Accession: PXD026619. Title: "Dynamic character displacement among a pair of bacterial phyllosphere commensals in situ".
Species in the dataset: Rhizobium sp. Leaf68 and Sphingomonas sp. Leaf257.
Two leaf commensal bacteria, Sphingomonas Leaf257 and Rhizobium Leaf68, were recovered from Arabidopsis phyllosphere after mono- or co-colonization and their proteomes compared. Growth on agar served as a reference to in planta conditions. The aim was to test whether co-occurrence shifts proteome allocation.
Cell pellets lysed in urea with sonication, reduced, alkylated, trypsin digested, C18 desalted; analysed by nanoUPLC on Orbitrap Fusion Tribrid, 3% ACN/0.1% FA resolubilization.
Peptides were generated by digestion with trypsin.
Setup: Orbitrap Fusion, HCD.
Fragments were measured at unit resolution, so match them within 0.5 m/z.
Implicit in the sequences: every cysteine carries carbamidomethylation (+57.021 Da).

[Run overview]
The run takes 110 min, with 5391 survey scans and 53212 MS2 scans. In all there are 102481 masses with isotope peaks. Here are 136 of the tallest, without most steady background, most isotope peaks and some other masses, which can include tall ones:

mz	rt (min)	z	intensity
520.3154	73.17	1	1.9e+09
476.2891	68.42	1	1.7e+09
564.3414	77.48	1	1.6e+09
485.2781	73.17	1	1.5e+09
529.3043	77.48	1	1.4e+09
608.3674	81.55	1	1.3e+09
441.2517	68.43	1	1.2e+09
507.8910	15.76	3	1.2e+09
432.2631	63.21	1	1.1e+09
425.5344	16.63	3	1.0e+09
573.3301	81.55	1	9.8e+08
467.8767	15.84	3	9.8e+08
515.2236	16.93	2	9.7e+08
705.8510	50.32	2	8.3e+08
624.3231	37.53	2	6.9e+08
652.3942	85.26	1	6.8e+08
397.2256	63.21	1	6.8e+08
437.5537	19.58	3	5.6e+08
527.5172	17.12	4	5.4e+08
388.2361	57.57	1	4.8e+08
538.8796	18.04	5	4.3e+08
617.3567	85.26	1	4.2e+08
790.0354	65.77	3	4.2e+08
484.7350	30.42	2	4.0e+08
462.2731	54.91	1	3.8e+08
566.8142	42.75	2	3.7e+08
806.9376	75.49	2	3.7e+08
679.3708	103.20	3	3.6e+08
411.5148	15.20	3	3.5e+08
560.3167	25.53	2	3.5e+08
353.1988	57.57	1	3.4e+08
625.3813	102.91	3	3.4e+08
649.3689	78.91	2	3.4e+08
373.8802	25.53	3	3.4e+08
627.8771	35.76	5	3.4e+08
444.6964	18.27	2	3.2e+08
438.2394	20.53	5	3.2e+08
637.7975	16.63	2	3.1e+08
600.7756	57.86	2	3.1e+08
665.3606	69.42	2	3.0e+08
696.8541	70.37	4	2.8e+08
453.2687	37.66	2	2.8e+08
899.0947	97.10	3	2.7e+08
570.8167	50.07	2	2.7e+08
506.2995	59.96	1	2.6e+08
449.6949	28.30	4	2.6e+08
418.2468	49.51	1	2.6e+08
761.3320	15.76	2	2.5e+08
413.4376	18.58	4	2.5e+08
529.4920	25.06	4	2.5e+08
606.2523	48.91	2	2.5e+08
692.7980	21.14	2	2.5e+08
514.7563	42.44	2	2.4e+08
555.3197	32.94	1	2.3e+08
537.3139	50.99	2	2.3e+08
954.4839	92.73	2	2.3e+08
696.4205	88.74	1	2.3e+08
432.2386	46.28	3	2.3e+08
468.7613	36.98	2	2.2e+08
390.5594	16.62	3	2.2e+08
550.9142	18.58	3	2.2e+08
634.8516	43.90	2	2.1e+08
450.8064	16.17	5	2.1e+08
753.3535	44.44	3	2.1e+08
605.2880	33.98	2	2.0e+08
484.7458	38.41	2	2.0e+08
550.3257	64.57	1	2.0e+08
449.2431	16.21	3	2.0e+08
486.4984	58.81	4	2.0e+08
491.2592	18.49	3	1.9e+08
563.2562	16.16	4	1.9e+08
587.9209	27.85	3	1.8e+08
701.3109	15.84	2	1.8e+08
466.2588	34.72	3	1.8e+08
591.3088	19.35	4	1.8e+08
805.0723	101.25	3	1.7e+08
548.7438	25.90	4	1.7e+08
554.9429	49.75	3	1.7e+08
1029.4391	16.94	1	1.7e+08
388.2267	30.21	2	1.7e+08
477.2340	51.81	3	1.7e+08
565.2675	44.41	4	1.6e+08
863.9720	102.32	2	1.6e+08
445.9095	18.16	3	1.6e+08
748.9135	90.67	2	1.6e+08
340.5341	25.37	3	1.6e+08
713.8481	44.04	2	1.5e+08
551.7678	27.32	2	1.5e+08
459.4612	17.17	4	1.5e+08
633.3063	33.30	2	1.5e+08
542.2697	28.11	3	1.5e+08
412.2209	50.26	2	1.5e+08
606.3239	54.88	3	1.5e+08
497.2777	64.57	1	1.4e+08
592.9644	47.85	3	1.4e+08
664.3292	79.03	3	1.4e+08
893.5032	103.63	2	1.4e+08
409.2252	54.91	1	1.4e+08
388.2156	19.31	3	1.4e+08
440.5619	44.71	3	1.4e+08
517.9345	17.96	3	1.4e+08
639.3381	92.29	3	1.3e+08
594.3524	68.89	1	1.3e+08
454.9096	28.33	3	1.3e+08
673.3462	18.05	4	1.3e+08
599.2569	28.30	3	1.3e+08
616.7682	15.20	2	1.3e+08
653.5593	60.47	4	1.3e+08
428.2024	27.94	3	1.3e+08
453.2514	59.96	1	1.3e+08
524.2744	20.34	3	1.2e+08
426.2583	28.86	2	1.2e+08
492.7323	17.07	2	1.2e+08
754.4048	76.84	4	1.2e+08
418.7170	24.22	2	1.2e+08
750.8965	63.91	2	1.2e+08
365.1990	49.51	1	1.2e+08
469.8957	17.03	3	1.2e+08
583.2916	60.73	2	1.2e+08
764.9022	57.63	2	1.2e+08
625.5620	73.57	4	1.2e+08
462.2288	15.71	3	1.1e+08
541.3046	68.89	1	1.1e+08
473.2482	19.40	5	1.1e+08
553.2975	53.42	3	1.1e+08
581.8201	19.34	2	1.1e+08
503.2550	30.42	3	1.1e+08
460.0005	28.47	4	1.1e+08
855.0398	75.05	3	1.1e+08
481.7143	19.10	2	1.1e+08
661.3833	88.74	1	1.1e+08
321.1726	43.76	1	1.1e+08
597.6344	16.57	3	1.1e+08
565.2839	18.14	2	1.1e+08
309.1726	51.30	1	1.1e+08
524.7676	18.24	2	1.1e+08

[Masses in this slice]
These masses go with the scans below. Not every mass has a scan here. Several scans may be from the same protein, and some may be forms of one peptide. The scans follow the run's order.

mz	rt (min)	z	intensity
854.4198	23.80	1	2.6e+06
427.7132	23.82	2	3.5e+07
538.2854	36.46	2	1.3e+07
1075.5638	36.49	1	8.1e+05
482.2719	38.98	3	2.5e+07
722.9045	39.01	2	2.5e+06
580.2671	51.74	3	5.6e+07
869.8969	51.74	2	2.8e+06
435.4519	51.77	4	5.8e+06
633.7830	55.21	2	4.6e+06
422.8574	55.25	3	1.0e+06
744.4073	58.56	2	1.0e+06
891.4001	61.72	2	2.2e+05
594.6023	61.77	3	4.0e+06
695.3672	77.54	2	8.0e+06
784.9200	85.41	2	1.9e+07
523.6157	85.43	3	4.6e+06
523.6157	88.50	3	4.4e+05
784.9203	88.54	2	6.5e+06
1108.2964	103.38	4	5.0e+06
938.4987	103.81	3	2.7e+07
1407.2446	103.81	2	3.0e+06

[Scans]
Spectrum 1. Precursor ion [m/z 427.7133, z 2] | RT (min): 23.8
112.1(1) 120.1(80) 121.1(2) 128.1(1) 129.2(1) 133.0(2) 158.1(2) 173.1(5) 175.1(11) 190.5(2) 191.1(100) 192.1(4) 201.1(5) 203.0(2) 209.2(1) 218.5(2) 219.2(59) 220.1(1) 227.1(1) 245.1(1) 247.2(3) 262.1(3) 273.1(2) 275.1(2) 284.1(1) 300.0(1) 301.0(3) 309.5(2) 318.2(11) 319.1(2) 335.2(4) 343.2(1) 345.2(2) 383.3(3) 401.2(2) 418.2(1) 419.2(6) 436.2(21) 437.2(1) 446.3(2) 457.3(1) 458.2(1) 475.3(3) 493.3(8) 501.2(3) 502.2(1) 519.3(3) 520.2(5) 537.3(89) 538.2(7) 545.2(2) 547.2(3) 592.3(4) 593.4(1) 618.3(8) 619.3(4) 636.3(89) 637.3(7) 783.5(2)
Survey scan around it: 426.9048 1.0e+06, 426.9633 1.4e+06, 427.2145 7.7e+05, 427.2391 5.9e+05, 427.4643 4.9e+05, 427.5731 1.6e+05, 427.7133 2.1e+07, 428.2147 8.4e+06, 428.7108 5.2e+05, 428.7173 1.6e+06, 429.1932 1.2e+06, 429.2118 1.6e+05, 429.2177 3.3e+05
Fragment annotation: 175.1: y(1) +R; 335.2: y(2) +C; 436.2: y(3) +T; 537.3: y(4) +T; 636.3: y(5) +V; 219.2: b(2) +AF; 318.2: b(3) +V; 158.1: y(1)-NH3; 519.3: y(4)-H2O; 618.3: y(5)-H2O; 201.1: b(2)-H2O; 191.1: a(2); 120.1: F immonium; 437.2: y(3) isotope; 538.2: y(4) isotope; 637.3: y(5) isotope
Best match: AFVTTCR (prob. 99%)

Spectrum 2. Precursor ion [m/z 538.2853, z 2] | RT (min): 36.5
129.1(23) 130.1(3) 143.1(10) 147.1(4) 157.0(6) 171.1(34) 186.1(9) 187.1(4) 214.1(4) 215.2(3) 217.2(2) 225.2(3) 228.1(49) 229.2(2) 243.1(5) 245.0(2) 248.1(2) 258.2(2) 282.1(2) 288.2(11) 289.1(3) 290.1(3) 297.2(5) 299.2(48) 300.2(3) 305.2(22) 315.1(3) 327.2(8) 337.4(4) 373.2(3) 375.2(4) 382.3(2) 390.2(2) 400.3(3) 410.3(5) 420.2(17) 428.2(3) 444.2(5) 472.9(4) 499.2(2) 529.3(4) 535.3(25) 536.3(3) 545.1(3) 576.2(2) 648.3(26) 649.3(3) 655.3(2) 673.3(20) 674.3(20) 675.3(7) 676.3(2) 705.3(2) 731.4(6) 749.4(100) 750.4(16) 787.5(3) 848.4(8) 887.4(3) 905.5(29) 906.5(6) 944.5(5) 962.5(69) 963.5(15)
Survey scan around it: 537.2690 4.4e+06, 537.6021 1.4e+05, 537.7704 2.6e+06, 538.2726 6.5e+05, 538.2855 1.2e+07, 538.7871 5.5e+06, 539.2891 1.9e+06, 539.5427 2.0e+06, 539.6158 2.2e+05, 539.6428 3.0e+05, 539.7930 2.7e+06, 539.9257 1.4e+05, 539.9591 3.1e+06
Fragment annotation: 147.1: y(1) +K; 248.1: y(2) +T; 305.2: y(3) +G; 420.2: y(4) +D; 535.3: y(5) +D; 648.3: y(6) +L; 749.4: y(7) +T; 375.2: y(7)^2; 848.4: y(8) +V; 905.5: y(9) +G; 962.5: y(10) +G; 171.1: b(2) +IG; 228.1: b(3) +G; 327.2: b(4) +V; 428.2: b(5) +T; 129.1: y(1)-H2O; 288.2: y(3)-NH3; 731.4: y(7)-H2O; 887.4: y(9)-H2O; 944.5: y(10)-H2O; 410.3: b(5)-H2O; 143.1: a(2); 299.2: a(4); 529.3: precursor-H2O^2; 536.3: y(5) isotope; 649.3: y(6) isotope; 750.4: y(7) isotope; 906.5: y(9) isotope; 963.5: y(10) isotope
Best match: IGGVTLDDGTK (prob. 99%)

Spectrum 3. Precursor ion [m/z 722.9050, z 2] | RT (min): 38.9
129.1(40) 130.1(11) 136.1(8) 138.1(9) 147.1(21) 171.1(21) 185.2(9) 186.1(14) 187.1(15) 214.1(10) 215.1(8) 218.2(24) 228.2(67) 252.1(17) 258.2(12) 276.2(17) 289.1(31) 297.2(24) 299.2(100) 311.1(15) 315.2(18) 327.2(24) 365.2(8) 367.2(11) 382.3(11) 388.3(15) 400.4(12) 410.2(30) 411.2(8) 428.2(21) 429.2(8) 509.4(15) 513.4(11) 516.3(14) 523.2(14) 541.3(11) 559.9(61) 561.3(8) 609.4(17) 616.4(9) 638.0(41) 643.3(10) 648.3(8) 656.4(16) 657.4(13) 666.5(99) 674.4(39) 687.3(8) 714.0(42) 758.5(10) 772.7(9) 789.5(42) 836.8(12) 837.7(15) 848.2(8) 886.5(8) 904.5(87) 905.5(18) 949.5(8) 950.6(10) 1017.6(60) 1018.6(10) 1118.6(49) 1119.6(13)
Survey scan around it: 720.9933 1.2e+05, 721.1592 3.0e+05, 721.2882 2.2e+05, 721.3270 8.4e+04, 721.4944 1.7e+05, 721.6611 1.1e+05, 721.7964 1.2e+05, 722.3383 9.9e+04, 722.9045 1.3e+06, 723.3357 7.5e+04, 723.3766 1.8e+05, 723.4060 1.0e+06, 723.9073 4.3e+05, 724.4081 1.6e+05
Against scan 2, the neutral mass is about 369.24 Da heavier. The peaks in common include scan 2's b(2), b(3), b(4), b(5) and y(1). Shifted by that mass: that scan's y(3) to 674.4 (y(7) here), y(4) to 789.5 (y(8) here), y(5) to 904.5 (y(9) here), y(6) to 1017.6 (y(10) here), y(7) to 1118.6 (y(11) here).
Fragment annotation: 147.1: y(1) +K; 218.2: y(2) +A; 289.1: y(3) +A; 388.3: y(4) +V; 516.3: y(5) +K; 674.4: y(7) +GT; 789.5: y(8) +D; 904.5: y(9) +D; 1017.6: y(10) +L; 509.4: y(10)^2; 1118.6: y(11) +T; 559.9: y(11)^2; 609.4: y(12)^2 +V; 638.0: y(13)^2 +G; 666.5: y(14)^2 +G; 171.1: b(2) +IG; 228.2: b(3) +G; 327.2: b(4) +V; 428.2: b(5) +T; 541.3: b(6) +L; 656.4: b(7) +D; 129.1: y(1)-H2O; 886.5: y(9)-H2O; 410.2: b(5)-H2O; 299.2: a(4); 513.4: a(6); 714.0: precursor-H2O^2; 411.2: b(5)-H2O isotope; 905.5: y(9) isotope; 1018.6: y(10) isotope; 1119.6: y(11) isotope
Best match: IGGVTLDDGTKVAAK (prob. 99%)

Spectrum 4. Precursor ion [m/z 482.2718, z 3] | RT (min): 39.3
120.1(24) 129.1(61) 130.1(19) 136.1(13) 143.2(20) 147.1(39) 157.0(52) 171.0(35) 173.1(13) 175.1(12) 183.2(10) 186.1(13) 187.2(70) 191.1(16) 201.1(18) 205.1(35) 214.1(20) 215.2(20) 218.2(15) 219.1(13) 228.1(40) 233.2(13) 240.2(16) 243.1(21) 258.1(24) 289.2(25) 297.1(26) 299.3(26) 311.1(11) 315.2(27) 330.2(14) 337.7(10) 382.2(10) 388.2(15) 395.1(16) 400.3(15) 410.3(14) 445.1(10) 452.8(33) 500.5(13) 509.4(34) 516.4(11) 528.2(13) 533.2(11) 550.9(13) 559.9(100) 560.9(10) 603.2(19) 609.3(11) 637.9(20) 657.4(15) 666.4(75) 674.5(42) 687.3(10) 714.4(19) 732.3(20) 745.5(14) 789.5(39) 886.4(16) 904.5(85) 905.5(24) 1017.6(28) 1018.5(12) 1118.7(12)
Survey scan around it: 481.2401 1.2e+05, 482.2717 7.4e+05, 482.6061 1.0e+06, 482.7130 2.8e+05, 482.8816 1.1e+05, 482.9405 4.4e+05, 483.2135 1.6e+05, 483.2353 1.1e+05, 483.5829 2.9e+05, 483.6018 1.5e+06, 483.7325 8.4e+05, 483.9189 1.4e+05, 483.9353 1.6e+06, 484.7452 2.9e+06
The same neutral mass as scan 3, at another charge and at about the same time. The peaks in common include scan 3's y(9), y(10), y(10)^2, y(11), y(11)^2, y(12)^2, y(13)^2 and y(14)^2.
Fragment annotation: 147.1: y(1) +K; 218.2: y(2) +A; 289.2: y(3) +A; 388.2: y(4) +V; 516.4: y(5) +K; 674.5: y(7) +GT; 337.7: y(7)^2; 789.5: y(8) +D; 395.1: y(8)^2; 904.5: y(9) +D; 452.8: y(9)^2; 1017.6: y(10) +L; 509.4: y(10)^2; 1118.7: y(11) +T; 559.9: y(11)^2; 609.3: y(12)^2 +V; 637.9: y(13)^2 +G; 666.4: y(14)^2 +G; 171.0: b(2) +IG; 228.1: b(3) +G; 129.1: y(1)-H2O; 201.1: y(2)-NH3; 886.4: y(9)-H2O; 410.3: b(5)-H2O; 143.2: a(2); 299.3: a(4); 400.3: a(5); 657.4: y(7)-NH3 or y(14)-H2O^2; 905.5: y(9) isotope; 1018.5: y(10) isotope
Best match: IGGVTLDDGTKVAAK (prob. 99%)

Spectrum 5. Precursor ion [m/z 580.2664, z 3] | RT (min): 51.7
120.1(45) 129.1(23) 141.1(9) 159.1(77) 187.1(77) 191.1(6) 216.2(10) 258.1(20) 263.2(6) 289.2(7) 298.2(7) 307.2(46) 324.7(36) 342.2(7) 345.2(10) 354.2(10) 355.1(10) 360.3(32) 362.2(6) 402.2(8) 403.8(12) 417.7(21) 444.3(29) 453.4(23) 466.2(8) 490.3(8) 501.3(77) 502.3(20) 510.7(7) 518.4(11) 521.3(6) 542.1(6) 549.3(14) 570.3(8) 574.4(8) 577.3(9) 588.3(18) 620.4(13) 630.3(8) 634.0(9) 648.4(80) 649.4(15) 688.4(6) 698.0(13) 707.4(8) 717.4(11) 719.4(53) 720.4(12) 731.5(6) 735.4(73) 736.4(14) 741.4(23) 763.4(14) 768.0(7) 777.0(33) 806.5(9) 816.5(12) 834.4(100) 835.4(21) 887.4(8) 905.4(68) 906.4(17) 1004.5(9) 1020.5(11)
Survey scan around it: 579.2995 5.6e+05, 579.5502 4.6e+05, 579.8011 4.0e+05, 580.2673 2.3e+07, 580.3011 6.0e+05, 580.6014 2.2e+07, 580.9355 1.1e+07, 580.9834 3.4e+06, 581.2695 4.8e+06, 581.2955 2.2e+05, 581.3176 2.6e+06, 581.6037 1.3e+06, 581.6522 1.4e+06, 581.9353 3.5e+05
Fragment annotation: 307.2: y(2) +CK; 444.3: y(3) +H; 501.3: y(4) +G; 648.4: y(5) +F; 324.7: y(5)^2; 719.4: y(6) +A; 360.3: y(6)^2; 834.4: y(7) +D; 905.4: y(8) +A; 1004.5: y(9) +V; 634.0: y(11)^2 +DF; 698.0: y(12)^2 +K; 741.4: y(13)^2 +S; 777.0: y(14)^2 +A; 518.4: y(14)^3; 542.1: y(15)^3 +A; 187.1: b(2) +DA; 258.1: b(3) +A; 345.2: b(4) +S; 588.3: b(6) +KD; 735.4: b(7) +F; 1020.5: b(10) +VAD; 510.7: b(10)^2; 129.1: y(1)-H2O; 289.2: y(2)-H2O; 630.3: y(5)-H2O; 768.0: y(14)-H2O^2; 570.3: b(6)-H2O; 159.1: a(2); 707.4: a(7); 417.7: b(8)^2 or y(7)^2; 453.4: y(8)^2 or b(9)^2; 816.5: b(8)-H2O or y(7)-H2O; 574.4: precursor-H2O^3; 120.1: F immonium; 502.3: y(4) isotope; 649.4: y(5) isotope; 720.4: y(6) isotope; 736.4: b(7) isotope; 835.4: y(7) isotope; 906.4: y(8) isotope
Best match: DAASKDFVADAFGHCK (prob. 99%)

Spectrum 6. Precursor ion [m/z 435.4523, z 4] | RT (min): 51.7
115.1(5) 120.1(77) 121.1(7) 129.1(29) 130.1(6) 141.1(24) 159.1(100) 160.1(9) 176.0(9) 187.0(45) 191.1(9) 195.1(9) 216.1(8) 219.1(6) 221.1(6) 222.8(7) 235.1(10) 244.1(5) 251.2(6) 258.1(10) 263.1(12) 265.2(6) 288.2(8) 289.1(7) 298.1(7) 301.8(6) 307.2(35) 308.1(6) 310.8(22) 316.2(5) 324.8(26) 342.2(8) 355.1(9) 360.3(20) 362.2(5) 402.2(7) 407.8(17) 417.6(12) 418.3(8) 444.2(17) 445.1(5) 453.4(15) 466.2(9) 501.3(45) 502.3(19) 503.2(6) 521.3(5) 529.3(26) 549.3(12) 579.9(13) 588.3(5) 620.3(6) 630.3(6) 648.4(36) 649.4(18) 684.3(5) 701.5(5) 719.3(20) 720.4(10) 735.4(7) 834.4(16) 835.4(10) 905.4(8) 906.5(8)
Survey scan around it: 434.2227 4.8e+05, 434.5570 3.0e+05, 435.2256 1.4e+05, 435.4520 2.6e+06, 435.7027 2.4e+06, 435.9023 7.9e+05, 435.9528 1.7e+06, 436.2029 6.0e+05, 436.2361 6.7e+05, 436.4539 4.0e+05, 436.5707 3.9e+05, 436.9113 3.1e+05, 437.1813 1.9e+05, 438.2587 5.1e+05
The same neutral mass as scan 5, at another charge and at about the same time. The peaks in common include scan 5's b(6), b(7), y(2), y(3), y(4), y(5)^2, y(6) and y(6)^2.
Fragment annotation: 307.2: y(2) +CK; 444.2: y(3) +H; 501.3: y(4) +G; 251.2: y(4)^2; 324.8: y(5)^2 +F; 719.3: y(6) +A; 360.3: y(6)^2; 187.0: b(2) +DA; 258.1: b(3) +A; 588.3: b(6) +SKD; 735.4: b(7) +F; 129.1: y(1)-H2O; 630.3: y(5)-H2O; 159.1: a(2); 417.6: b(8)^2 or y(7)^2; 453.4: y(8)^2 or b(9)^2; 648.4: y(5) or b(13)^2; 834.4: y(7) or b(8); 905.4: y(8) or b(9); 120.1: F immonium; 445.1: y(3) isotope; 502.3: y(4) isotope; 720.4: y(6) isotope
Best match: DAASKDFVADAFGHCK (prob. 99%)

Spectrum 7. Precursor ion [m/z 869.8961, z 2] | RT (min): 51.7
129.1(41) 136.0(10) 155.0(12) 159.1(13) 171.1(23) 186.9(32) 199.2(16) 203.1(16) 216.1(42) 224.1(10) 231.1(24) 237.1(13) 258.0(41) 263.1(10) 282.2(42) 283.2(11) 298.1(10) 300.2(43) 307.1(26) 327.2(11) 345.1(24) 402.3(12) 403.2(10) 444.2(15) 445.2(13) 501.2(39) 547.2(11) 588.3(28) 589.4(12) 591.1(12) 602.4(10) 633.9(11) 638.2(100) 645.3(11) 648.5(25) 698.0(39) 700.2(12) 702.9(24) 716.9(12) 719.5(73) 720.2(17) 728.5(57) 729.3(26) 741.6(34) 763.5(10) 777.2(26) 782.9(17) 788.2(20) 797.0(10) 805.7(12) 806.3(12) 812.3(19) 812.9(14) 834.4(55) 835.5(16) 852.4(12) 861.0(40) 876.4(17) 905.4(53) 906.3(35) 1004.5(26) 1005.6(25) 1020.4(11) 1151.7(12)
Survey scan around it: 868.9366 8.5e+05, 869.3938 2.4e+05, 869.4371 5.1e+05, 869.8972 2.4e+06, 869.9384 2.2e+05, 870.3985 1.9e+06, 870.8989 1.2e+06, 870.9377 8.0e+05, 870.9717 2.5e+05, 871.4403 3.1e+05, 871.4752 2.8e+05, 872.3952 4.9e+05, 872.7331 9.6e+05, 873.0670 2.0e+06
Same neutral mass as scan 5, at another charge and at about the same time. Recurring here: that scan's y(4), y(6), y(8), y(9), y(11)^2, y(12)^2, y(13)^2 and y(14)^2.
Fragment annotation: 307.1: y(2) +CK; 444.2: y(3) +H; 501.2: y(4) +G; 719.5: y(6) +AF; 905.4: y(8) +AD; 1004.5: y(9) +V; 633.9: y(11)^2 +DF; 698.0: y(12)^2 +K; 741.6: y(13)^2 +S; 777.2: y(14)^2 +A; 186.9: b(2) +DA; 258.0: b(3) +A; 345.1: b(4) +S; 588.3: b(6) +KD; 1020.4: b(10); 797.0: b(15)^2; 129.1: y(1)-H2O; 327.2: b(4)-H2O; 159.1: a(2); 648.5: b(13)^2 or y(5); 834.4: y(7) or b(8); 861.0: precursor-H2O^2; 589.4: b(6) isotope; 906.3: y(8) isotope
Best match: DAASKDFVADAFGHCK (prob. 99%)

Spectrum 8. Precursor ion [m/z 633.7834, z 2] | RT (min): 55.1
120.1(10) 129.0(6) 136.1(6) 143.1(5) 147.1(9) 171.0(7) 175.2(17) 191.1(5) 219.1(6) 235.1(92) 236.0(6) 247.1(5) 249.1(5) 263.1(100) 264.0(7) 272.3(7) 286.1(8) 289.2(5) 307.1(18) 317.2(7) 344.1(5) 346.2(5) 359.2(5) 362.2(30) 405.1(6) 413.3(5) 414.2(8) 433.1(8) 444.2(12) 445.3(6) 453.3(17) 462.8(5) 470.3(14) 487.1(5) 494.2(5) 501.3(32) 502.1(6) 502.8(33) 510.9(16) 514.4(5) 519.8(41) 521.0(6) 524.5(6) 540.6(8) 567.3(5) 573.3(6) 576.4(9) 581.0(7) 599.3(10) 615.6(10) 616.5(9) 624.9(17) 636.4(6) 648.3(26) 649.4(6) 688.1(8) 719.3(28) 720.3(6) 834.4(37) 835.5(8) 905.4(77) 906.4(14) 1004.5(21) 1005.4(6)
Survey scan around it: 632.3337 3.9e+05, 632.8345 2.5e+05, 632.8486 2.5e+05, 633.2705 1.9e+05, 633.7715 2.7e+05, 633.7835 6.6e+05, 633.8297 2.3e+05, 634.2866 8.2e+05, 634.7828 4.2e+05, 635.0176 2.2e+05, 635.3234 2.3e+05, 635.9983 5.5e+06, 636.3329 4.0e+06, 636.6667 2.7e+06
Compared with scan 5, the neutral mass is about 472.23 Da lighter. Recurring here: that scan's y(2), y(3), y(4), y(5), y(6), y(7), y(8) and y(9). Moved by the same mass: that scan's b(7) to 263.1 (b(2) here).
Fragment annotation: 147.1: y(1) +K; 307.1: y(2) +C; 444.2: y(3) +H; 501.3: y(4) +G; 648.3: y(5) +F; 719.3: y(6) +A; 834.4: y(7) +D; 905.4: y(8) +A; 453.3: y(8)^2; 1004.5: y(9) +V; 502.8: y(9)^2; 576.4: y(10)^2 +F; 263.1: b(2) +DF; 362.2: b(3) +V; 433.1: b(4) +A; 129.0: y(1)-H2O; 289.2: y(2)-H2O; 344.1: b(3)-H2O; 235.1: a(2); 624.9: precursor-H2O^2; 120.1: F immonium; 502.1: y(4) isotope; 649.4: y(5) isotope; 720.3: y(6) isotope; 835.5: y(7) isotope; 906.4: y(8) isotope; 1005.4: y(9) isotope
Best match: DFVADAFGHCK (prob. 99%)

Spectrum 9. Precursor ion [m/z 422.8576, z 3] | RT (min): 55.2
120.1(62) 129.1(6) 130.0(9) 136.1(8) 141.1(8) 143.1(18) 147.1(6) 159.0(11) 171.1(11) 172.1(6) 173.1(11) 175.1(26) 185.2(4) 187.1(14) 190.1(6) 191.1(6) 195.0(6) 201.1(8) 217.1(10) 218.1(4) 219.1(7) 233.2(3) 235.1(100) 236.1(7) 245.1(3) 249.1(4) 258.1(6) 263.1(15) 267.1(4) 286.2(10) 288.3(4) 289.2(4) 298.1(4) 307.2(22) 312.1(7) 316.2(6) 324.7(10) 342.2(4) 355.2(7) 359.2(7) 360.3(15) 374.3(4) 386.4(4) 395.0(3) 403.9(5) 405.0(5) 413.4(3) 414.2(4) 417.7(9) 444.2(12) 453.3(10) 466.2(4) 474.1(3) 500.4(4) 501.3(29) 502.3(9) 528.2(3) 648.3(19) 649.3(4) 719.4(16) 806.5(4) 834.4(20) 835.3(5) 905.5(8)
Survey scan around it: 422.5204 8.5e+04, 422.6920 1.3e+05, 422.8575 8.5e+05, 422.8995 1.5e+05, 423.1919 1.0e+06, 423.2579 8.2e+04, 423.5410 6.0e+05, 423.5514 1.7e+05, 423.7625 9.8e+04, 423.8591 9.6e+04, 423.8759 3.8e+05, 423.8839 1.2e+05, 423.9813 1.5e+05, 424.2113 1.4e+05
The same neutral mass as scan 8, in a different charge state and at about the same time. Shared peaks include that scan's y(2), y(3), y(4), y(5), y(6), y(7), y(8) and y(8)^2.
Fragment annotation: 147.1: y(1) +K; 307.2: y(2) +C; 444.2: y(3) +H; 501.3: y(4) +G; 648.3: y(5) +F; 324.7: y(5)^2; 719.4: y(6) +A; 360.3: y(6)^2; 834.4: y(7) +D; 417.7: y(7)^2; 905.5: y(8) +A; 453.3: y(8)^2; 263.1: b(2) +DF; 245.1: b(2)-H2O; 235.1: a(2); 217.1: y(5)^3 or b(4)^2; 120.1: F immonium; 502.3: y(4) isotope; 649.3: y(5) isotope; 835.3: y(7) isotope
Best match: DFVADAFGHCK (prob. 99%)

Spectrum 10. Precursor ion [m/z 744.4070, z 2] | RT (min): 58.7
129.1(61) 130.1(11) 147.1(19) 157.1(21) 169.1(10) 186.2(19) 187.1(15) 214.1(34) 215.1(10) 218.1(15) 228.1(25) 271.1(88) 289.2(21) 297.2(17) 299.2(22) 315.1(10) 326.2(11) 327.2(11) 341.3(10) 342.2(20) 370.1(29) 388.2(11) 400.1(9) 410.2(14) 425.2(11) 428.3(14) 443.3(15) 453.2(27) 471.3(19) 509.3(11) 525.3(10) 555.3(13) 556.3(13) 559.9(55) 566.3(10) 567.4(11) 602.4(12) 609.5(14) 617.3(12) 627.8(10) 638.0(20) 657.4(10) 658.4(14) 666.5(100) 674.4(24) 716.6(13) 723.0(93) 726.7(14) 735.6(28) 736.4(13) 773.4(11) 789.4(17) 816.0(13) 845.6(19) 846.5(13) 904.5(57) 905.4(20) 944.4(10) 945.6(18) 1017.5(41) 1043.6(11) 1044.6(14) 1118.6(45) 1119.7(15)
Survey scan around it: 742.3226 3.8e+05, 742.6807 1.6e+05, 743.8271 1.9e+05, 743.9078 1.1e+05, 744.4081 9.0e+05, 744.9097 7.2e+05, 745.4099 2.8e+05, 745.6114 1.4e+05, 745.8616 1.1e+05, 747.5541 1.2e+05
Against scan 3, the neutral mass is about 43.00 Da heavier. Shared peaks include scan 3's y(9), y(10), y(10)^2, y(11), y(11)^2, y(12)^2, y(13)^2 and y(14)^2. Shifted by that mass: scan 3's b(2) to 214.1, b(3) to 271.1, b(4) to 370.1, b(5) to 471.3.
Fragment annotation: 147.1: y(1) +K; 218.1: y(2) +A; 289.2: y(3) +A; 388.2: y(4) +V; 617.3: y(6) +TK; 674.4: y(7) +G; 789.4: y(8) +D; 904.5: y(9) +D; 1017.5: y(10) +L; 509.3: y(10)^2; 1118.6: y(11) +T; 559.9: y(11)^2; 609.5: y(12)^2 +V; 638.0: y(13)^2 +G; 666.5: y(14)^2 +G; 157.1: b(1) +[+43.0058]-I; 214.1: b(2) +G; 271.1: b(3) +G; 370.1: b(4) +V; 471.3: b(5) +T; 453.2: b(5)-H2O; 566.3: b(6)-H2O; 129.1: a(1); 186.2: a(2); 342.2: a(4); 443.3: a(5); 944.4: a(10); 657.4: y(7)-NH3 or y(14)-H2O^2; 735.6: precursor-H2O^2; 905.4: y(9) isotope; 1119.7: y(11) isotope
Best match: [+43.0058]-IGGVTLDDGTKVAAK (prob. 90%)

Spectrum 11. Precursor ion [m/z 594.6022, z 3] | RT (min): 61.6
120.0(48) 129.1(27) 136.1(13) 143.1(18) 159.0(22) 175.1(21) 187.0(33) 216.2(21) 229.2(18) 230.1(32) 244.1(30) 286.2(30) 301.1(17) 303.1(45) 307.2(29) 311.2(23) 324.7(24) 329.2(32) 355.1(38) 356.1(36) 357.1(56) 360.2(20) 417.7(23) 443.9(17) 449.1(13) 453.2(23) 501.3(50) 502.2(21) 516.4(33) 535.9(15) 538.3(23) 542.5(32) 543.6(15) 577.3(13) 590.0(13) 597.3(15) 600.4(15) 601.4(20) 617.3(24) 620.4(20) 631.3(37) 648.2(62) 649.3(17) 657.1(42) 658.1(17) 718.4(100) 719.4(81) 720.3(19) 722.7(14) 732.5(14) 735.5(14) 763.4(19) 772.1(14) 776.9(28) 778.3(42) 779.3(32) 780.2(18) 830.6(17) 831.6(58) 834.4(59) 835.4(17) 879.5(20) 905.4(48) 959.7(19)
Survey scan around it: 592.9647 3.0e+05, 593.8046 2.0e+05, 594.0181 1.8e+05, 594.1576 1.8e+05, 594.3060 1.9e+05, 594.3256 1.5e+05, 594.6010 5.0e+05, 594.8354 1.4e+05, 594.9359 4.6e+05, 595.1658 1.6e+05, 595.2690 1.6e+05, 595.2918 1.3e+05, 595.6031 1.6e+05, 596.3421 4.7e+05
Compared with scan 6, the neutral mass is about 43.00 Da heavier. Shared peaks include scan 6's y(2), y(4), y(5)^2 and y(6). Shifted by that mass: that scan's b(2) to 230.1, b(3) to 301.1, b(6) to 631.3, b(7) to 778.3.
Fragment annotation: 307.2: y(2) +CK; 501.3: y(4) +GH; 648.2: y(5) +F; 324.7: y(5)^2; 719.4: y(6) +A; 834.4: y(7) +D; 417.7: y(7)^2; 905.4: y(8) +A; 453.2: y(8)^2; 776.9: y(14)^2; 159.0: b(1) +[+43.0058]-D; 230.1: b(2) +A; 301.1: b(3) +A; 631.3: b(6) +SKD; 778.3: b(7) +F; 129.1: y(1)-H2O; 732.5: y(13)-H2O^2; 360.2: a(4) or y(6)^2; 120.0: F immonium; 502.2: y(4) isotope; 649.3: y(5) isotope; 720.3: y(6) isotope; 835.4: y(7) isotope
Best match: [+43.0058]-DAASKDFVADAFGHCK (prob. 85%)

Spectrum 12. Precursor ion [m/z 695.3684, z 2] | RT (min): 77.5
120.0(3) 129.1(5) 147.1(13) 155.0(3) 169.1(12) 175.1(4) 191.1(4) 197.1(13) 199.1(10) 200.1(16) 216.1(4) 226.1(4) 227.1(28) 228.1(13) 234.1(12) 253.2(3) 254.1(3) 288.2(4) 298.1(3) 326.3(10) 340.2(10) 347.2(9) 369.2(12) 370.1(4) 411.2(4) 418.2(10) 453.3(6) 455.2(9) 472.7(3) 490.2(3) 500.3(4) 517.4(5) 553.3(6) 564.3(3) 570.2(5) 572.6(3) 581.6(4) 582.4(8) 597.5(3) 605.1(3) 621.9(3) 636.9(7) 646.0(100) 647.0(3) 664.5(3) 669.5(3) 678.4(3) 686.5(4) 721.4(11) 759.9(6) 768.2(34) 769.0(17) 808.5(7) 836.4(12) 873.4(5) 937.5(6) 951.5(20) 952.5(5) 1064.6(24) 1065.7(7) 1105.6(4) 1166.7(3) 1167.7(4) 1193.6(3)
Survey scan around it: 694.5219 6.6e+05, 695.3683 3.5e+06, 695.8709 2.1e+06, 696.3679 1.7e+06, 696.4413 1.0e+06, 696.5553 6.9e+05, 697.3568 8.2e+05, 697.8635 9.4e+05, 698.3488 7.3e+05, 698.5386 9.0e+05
Fragment annotation: 147.1: y(1) +K; 234.1: y(2) +S; 347.2: y(3) +L; 418.2: y(4) +A; 517.4: y(5) +V; 664.5: y(6) +F; 721.4: y(7) +G; 836.4: y(8) +D; 951.5: y(9) +D; 1064.6: y(10) +L; 1193.6: y(11) +E; 646.0: y(12)^2 +P; 197.1: b(2) +VP; 326.3: b(3) +E; 873.4: b(8); 129.1: y(1)-H2O; 216.1: y(2)-H2O; 500.3: y(5)-NH3; 169.1: a(2); 298.1: a(3); 411.2: a(4); 686.5: precursor-H2O^2; 120.0: F immonium; 952.5: y(9) isotope; 1065.7: y(10) isotope
Best match: VPELDDGFVALSK (prob. 99%)

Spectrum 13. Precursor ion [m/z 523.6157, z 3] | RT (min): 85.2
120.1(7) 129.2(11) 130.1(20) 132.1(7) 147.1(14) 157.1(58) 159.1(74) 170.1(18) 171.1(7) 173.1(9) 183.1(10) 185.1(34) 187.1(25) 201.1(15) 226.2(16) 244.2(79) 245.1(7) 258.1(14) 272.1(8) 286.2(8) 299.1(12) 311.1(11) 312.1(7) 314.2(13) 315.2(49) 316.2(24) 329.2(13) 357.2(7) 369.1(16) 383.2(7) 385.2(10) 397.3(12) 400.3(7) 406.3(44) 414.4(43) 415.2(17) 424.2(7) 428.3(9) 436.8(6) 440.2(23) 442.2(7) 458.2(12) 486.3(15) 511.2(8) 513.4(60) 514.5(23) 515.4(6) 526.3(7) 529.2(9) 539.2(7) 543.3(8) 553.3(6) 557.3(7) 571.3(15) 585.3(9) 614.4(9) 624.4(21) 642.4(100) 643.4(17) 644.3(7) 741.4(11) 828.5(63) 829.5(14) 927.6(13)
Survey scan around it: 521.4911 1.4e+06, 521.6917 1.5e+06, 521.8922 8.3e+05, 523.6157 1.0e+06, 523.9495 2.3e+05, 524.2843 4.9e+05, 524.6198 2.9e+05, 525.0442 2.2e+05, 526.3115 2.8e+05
Fragment annotation: 147.1: y(1) +K; 244.2: y(2) +P; 315.2: y(3) +A; 414.4: y(4) +V; 513.4: y(5) +V; 642.4: y(6) +E; 828.5: y(7) +W; 185.1: b(2) +AL; 314.2: b(3) +E; 385.2: b(4) +A; 571.3: b(6) +EG; 741.4: b(8) +AV; 529.2: b(10)^2 +WE; 130.1: y(1)-NH3; 226.2: y(2)-H2O; 397.3: y(4)-NH3; 553.3: b(6)-H2O; 157.1: a(2); 286.2: a(3); 357.2: a(4); 486.3: a(5); 543.3: a(6); 927.6: y(8) or b(9); 159.1: W immonium; 514.5: y(5) isotope; 643.4: y(6) isotope; 829.5: y(7) isotope
Best match: ALEAEGAVWEVVAPK (prob. 99%)

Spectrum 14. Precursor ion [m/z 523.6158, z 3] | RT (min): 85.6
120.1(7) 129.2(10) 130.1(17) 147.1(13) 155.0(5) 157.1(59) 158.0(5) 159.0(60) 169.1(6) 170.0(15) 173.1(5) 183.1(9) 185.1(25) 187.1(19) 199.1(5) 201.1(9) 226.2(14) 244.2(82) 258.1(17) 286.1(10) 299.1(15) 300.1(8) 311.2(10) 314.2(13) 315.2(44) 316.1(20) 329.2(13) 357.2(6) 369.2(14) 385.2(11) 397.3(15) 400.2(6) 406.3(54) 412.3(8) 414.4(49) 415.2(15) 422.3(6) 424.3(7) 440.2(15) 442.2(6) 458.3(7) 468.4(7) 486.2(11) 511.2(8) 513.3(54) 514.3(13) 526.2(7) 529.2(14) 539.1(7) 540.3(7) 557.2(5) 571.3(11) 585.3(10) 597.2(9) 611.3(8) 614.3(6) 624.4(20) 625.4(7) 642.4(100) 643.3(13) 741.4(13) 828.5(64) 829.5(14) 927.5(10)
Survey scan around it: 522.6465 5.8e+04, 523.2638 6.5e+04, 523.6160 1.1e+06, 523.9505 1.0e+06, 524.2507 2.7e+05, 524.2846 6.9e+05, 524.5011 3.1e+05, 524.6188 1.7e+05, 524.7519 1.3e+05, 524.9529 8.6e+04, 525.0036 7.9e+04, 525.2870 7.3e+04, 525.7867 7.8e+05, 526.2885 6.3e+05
Same precursor as scan 13 and at about the same time. The peaks in common include that scan's b(8), y(1), y(2), y(3), y(4), y(5), y(6) and y(7).
Fragment annotation: 147.1: y(1) +K; 244.2: y(2) +P; 315.2: y(3) +A; 414.4: y(4) +V; 513.3: y(5) +V; 642.4: y(6) +E; 828.5: y(7) +W; 185.1: b(2) +AL; 314.2: b(3) +E; 385.2: b(4) +A; 571.3: b(6) +EG; 741.4: b(8) +AV; 129.2: y(1)-H2O; 130.1: y(1)-NH3; 226.2: y(2)-H2O; 397.3: y(4)-NH3; 157.1: a(2); 357.2: a(4); 486.2: a(5); 286.1: a(3) or b(6)^2; 624.4: y(6)-H2O or b(7)-H2O; 927.5: y(8) or b(9); 159.0: W immonium; 415.2: y(4) isotope; 643.3: y(6) isotope; 829.5: y(7) isotope
Best match: ALEAEGAVWEVVAPK (prob. 99%)

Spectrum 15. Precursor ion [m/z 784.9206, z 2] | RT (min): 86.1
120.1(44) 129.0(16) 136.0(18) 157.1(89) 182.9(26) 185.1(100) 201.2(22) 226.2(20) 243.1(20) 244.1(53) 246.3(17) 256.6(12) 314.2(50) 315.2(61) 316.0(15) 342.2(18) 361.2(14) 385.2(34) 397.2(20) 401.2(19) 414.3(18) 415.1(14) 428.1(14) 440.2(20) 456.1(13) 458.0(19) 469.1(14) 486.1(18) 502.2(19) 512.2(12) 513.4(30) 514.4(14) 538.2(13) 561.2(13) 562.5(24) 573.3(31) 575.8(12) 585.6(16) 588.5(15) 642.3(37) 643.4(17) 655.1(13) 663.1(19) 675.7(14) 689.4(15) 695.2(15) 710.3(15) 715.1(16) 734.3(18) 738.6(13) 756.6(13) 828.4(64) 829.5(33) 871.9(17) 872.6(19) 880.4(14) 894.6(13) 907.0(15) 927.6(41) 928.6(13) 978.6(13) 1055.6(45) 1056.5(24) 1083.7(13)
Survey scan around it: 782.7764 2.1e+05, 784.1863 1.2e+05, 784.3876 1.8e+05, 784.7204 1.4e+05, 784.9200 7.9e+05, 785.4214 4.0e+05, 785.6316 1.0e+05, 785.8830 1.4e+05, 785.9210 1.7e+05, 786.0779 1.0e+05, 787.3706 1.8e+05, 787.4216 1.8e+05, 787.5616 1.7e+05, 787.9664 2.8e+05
The same neutral mass as scan 14, in a different charge state and at about the same time. Recurring here: scan 14's b(2), b(3), b(4), y(2), y(3), y(4), y(5) and y(7).
Fragment annotation: 244.1: y(2) +PK; 315.2: y(3) +A; 414.3: y(4) +V; 513.4: y(5) +V; 828.4: y(7) +WE; 927.6: y(8) +V; 1055.6: y(10) +GA; 185.1: b(2) +AL; 314.2: b(3) +E; 385.2: b(4) +A; 226.2: y(2)-H2O; 157.1: a(2); 642.3: b(7) or y(6); 829.5: y(7) isotope; 928.6: y(8) isotope
Best match: ALEAEGAVWEVVAPK (prob. 99%)

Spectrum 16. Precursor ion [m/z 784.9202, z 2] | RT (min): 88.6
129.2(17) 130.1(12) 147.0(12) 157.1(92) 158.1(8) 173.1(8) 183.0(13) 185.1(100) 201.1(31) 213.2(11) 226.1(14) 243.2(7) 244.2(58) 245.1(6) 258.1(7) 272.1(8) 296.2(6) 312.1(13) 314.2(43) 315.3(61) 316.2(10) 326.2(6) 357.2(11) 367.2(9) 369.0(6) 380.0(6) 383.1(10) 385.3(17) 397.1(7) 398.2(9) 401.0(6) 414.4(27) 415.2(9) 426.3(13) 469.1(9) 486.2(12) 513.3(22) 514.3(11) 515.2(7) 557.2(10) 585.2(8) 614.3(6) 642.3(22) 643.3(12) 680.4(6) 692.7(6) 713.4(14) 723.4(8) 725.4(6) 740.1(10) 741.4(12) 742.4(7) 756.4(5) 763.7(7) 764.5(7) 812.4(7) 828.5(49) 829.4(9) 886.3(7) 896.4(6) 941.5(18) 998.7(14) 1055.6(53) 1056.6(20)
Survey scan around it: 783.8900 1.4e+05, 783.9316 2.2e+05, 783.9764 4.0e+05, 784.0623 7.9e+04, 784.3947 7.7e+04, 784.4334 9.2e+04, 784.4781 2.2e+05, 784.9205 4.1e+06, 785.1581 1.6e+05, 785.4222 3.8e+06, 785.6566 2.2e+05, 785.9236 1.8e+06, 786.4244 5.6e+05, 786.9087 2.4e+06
Same neutral mass as scan 14, in a different charge state, but 3 min later. Recurring here: scan 14's b(4), b(8), y(1), y(2), y(3), y(4), y(5) and y(7).
Fragment annotation: 147.0: y(1) +K; 244.2: y(2) +P; 315.3: y(3) +A; 414.4: y(4) +V; 513.3: y(5) +V; 828.5: y(7) +WE; 998.7: y(9) +AV; 1055.6: y(10) +G; 185.1: b(2) +AL; 314.2: b(3) +E; 385.3: b(4) +A; 514.3: b(5) +E; 741.4: b(8) +GAV; 129.2: y(1)-H2O; 226.1: y(2)-H2O; 296.2: b(3)-H2O; 367.2: b(4)-H2O; 723.4: b(8)-H2O; 157.1: a(2); 357.2: a(4); 486.2: a(5); 614.3: a(7); 713.4: a(8); 642.3: b(7) or y(6); 415.2: y(4) isotope; 742.4: b(8) isotope; 829.4: y(7) isotope
Best match: ALEAEGAVWEVVAPK (prob. 99%)

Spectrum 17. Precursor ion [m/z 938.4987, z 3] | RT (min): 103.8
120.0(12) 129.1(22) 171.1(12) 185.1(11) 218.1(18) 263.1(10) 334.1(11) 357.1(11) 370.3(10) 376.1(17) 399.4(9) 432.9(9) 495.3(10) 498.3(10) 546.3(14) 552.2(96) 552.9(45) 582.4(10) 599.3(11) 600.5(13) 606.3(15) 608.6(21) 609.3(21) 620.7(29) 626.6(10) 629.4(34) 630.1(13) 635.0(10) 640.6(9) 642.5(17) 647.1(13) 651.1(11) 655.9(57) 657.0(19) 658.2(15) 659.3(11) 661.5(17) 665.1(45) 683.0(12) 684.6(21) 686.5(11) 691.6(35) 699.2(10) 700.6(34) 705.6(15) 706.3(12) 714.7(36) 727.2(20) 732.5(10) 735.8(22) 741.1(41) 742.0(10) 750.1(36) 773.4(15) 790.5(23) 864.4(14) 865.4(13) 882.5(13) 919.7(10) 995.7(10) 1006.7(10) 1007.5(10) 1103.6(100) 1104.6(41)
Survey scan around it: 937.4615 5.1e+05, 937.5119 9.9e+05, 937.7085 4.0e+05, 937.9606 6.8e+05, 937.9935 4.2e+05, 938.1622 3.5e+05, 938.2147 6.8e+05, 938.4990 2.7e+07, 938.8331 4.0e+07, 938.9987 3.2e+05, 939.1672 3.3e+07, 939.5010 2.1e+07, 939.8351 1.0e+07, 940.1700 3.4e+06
Fragment annotation: 218.1: y(2) +AK; 661.5: y(7); 790.5: y(8) +E; 919.7: y(9) +E; 1006.7: y(10) +S; 1103.6: y(11) +P; 552.2: y(11)^2; 370.3: b(3) +QKI; 599.3: b(6) +DGG; 882.5: b(9) +PSV; 995.7: b(10) +L; 498.3: b(10)^2; 629.4: b(12)^2 +FD; 665.1: b(13)^2 +A; 714.7: b(14)^2 +V; 750.1: b(15)^2 +A; 773.4: y(8)-NH3; 582.4: b(6)-NH3; 864.4: b(9)-H2O; 705.6: b(14)-H2O^2; 741.1: b(15)-H2O^2; 129.1: y(1)-H2O or b(2)^2; 120.0: F immonium; 1104.6: y(11) isotope
Best match: QKIDGGPSVLFDAVAVLPSEEGAAMLAK (prob. 99%)

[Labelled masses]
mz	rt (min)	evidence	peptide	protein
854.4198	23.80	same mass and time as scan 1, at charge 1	AFVTTCR	Catalase (A0A7Y7QYC4)
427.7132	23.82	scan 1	AFVTTCR	Catalase (A0A7Y7QYC4)
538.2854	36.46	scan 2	IGGVTLDDGTK	Catalase (A0A7Y7QYC4)
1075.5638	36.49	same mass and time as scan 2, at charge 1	IGGVTLDDGTK	Catalase (A0A7Y7QYC4)
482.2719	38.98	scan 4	IGGVTLDDGTKVAAK	Catalase (A0A7Y7QYC4)
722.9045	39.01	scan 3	IGGVTLDDGTKVAAK	Catalase (A0A7Y7QYC4)
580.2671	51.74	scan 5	DAASKDFVADAFGHCK	Catalase (A0A7Y7QYC4)
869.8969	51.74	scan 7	DAASKDFVADAFGHCK	Catalase (A0A7Y7QYC4)
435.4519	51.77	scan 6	DAASKDFVADAFGHCK	Catalase (A0A7Y7QYC4)
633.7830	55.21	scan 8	DFVADAFGHCK	Catalase (A0A7Y7QYC4)
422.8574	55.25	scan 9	DFVADAFGHCK	Catalase (A0A7Y7QYC4)
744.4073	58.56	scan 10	[+43.0058]-IGGVTLDDGTKVAAK	Catalase (A0A7Y7QYC4)
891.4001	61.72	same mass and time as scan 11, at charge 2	[+43.0058]-DAASKDFVADAFGHCK	Catalase (A0A7Y7QYC4)
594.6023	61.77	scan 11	[+43.0058]-DAASKDFVADAFGHCK	Catalase (A0A7Y7QYC4)
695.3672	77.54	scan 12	VPELDDGFVALSK	Catalase (A0A7Y7QYC4)
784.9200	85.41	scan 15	ALEAEGAVWEVVAPK	Catalase (A0A7Y7QYC4)
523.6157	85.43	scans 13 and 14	ALEAEGAVWEVVAPK	Catalase (A0A7Y7QYC4)
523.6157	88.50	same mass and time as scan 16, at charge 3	ALEAEGAVWEVVAPK	Catalase (A0A7Y7QYC4)
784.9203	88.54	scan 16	ALEAEGAVWEVVAPK	Catalase (A0A7Y7QYC4)
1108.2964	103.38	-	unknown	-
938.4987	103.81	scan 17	QKIDGGPSVLFDAVAVLPSEEGAAMLAK	Catalase (A0A7Y7QYC4)
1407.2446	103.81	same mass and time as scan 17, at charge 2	QKIDGGPSVLFDAVAVLPSEEGAAMLAK	Catalase (A0A7Y7QYC4)

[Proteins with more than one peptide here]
- Scans 1, 2, 3, 4, 5, 6, 7, 8, 9, 10, 11, 12, 13, 14, 15, 16 and 17: 8 peptides of Catalase (HKX05_19820, A0A7Y7QYC4, Sphingomonas sanguinis). These scans cover residues 591-664, 681-693 and 699-705 of its 722 residues.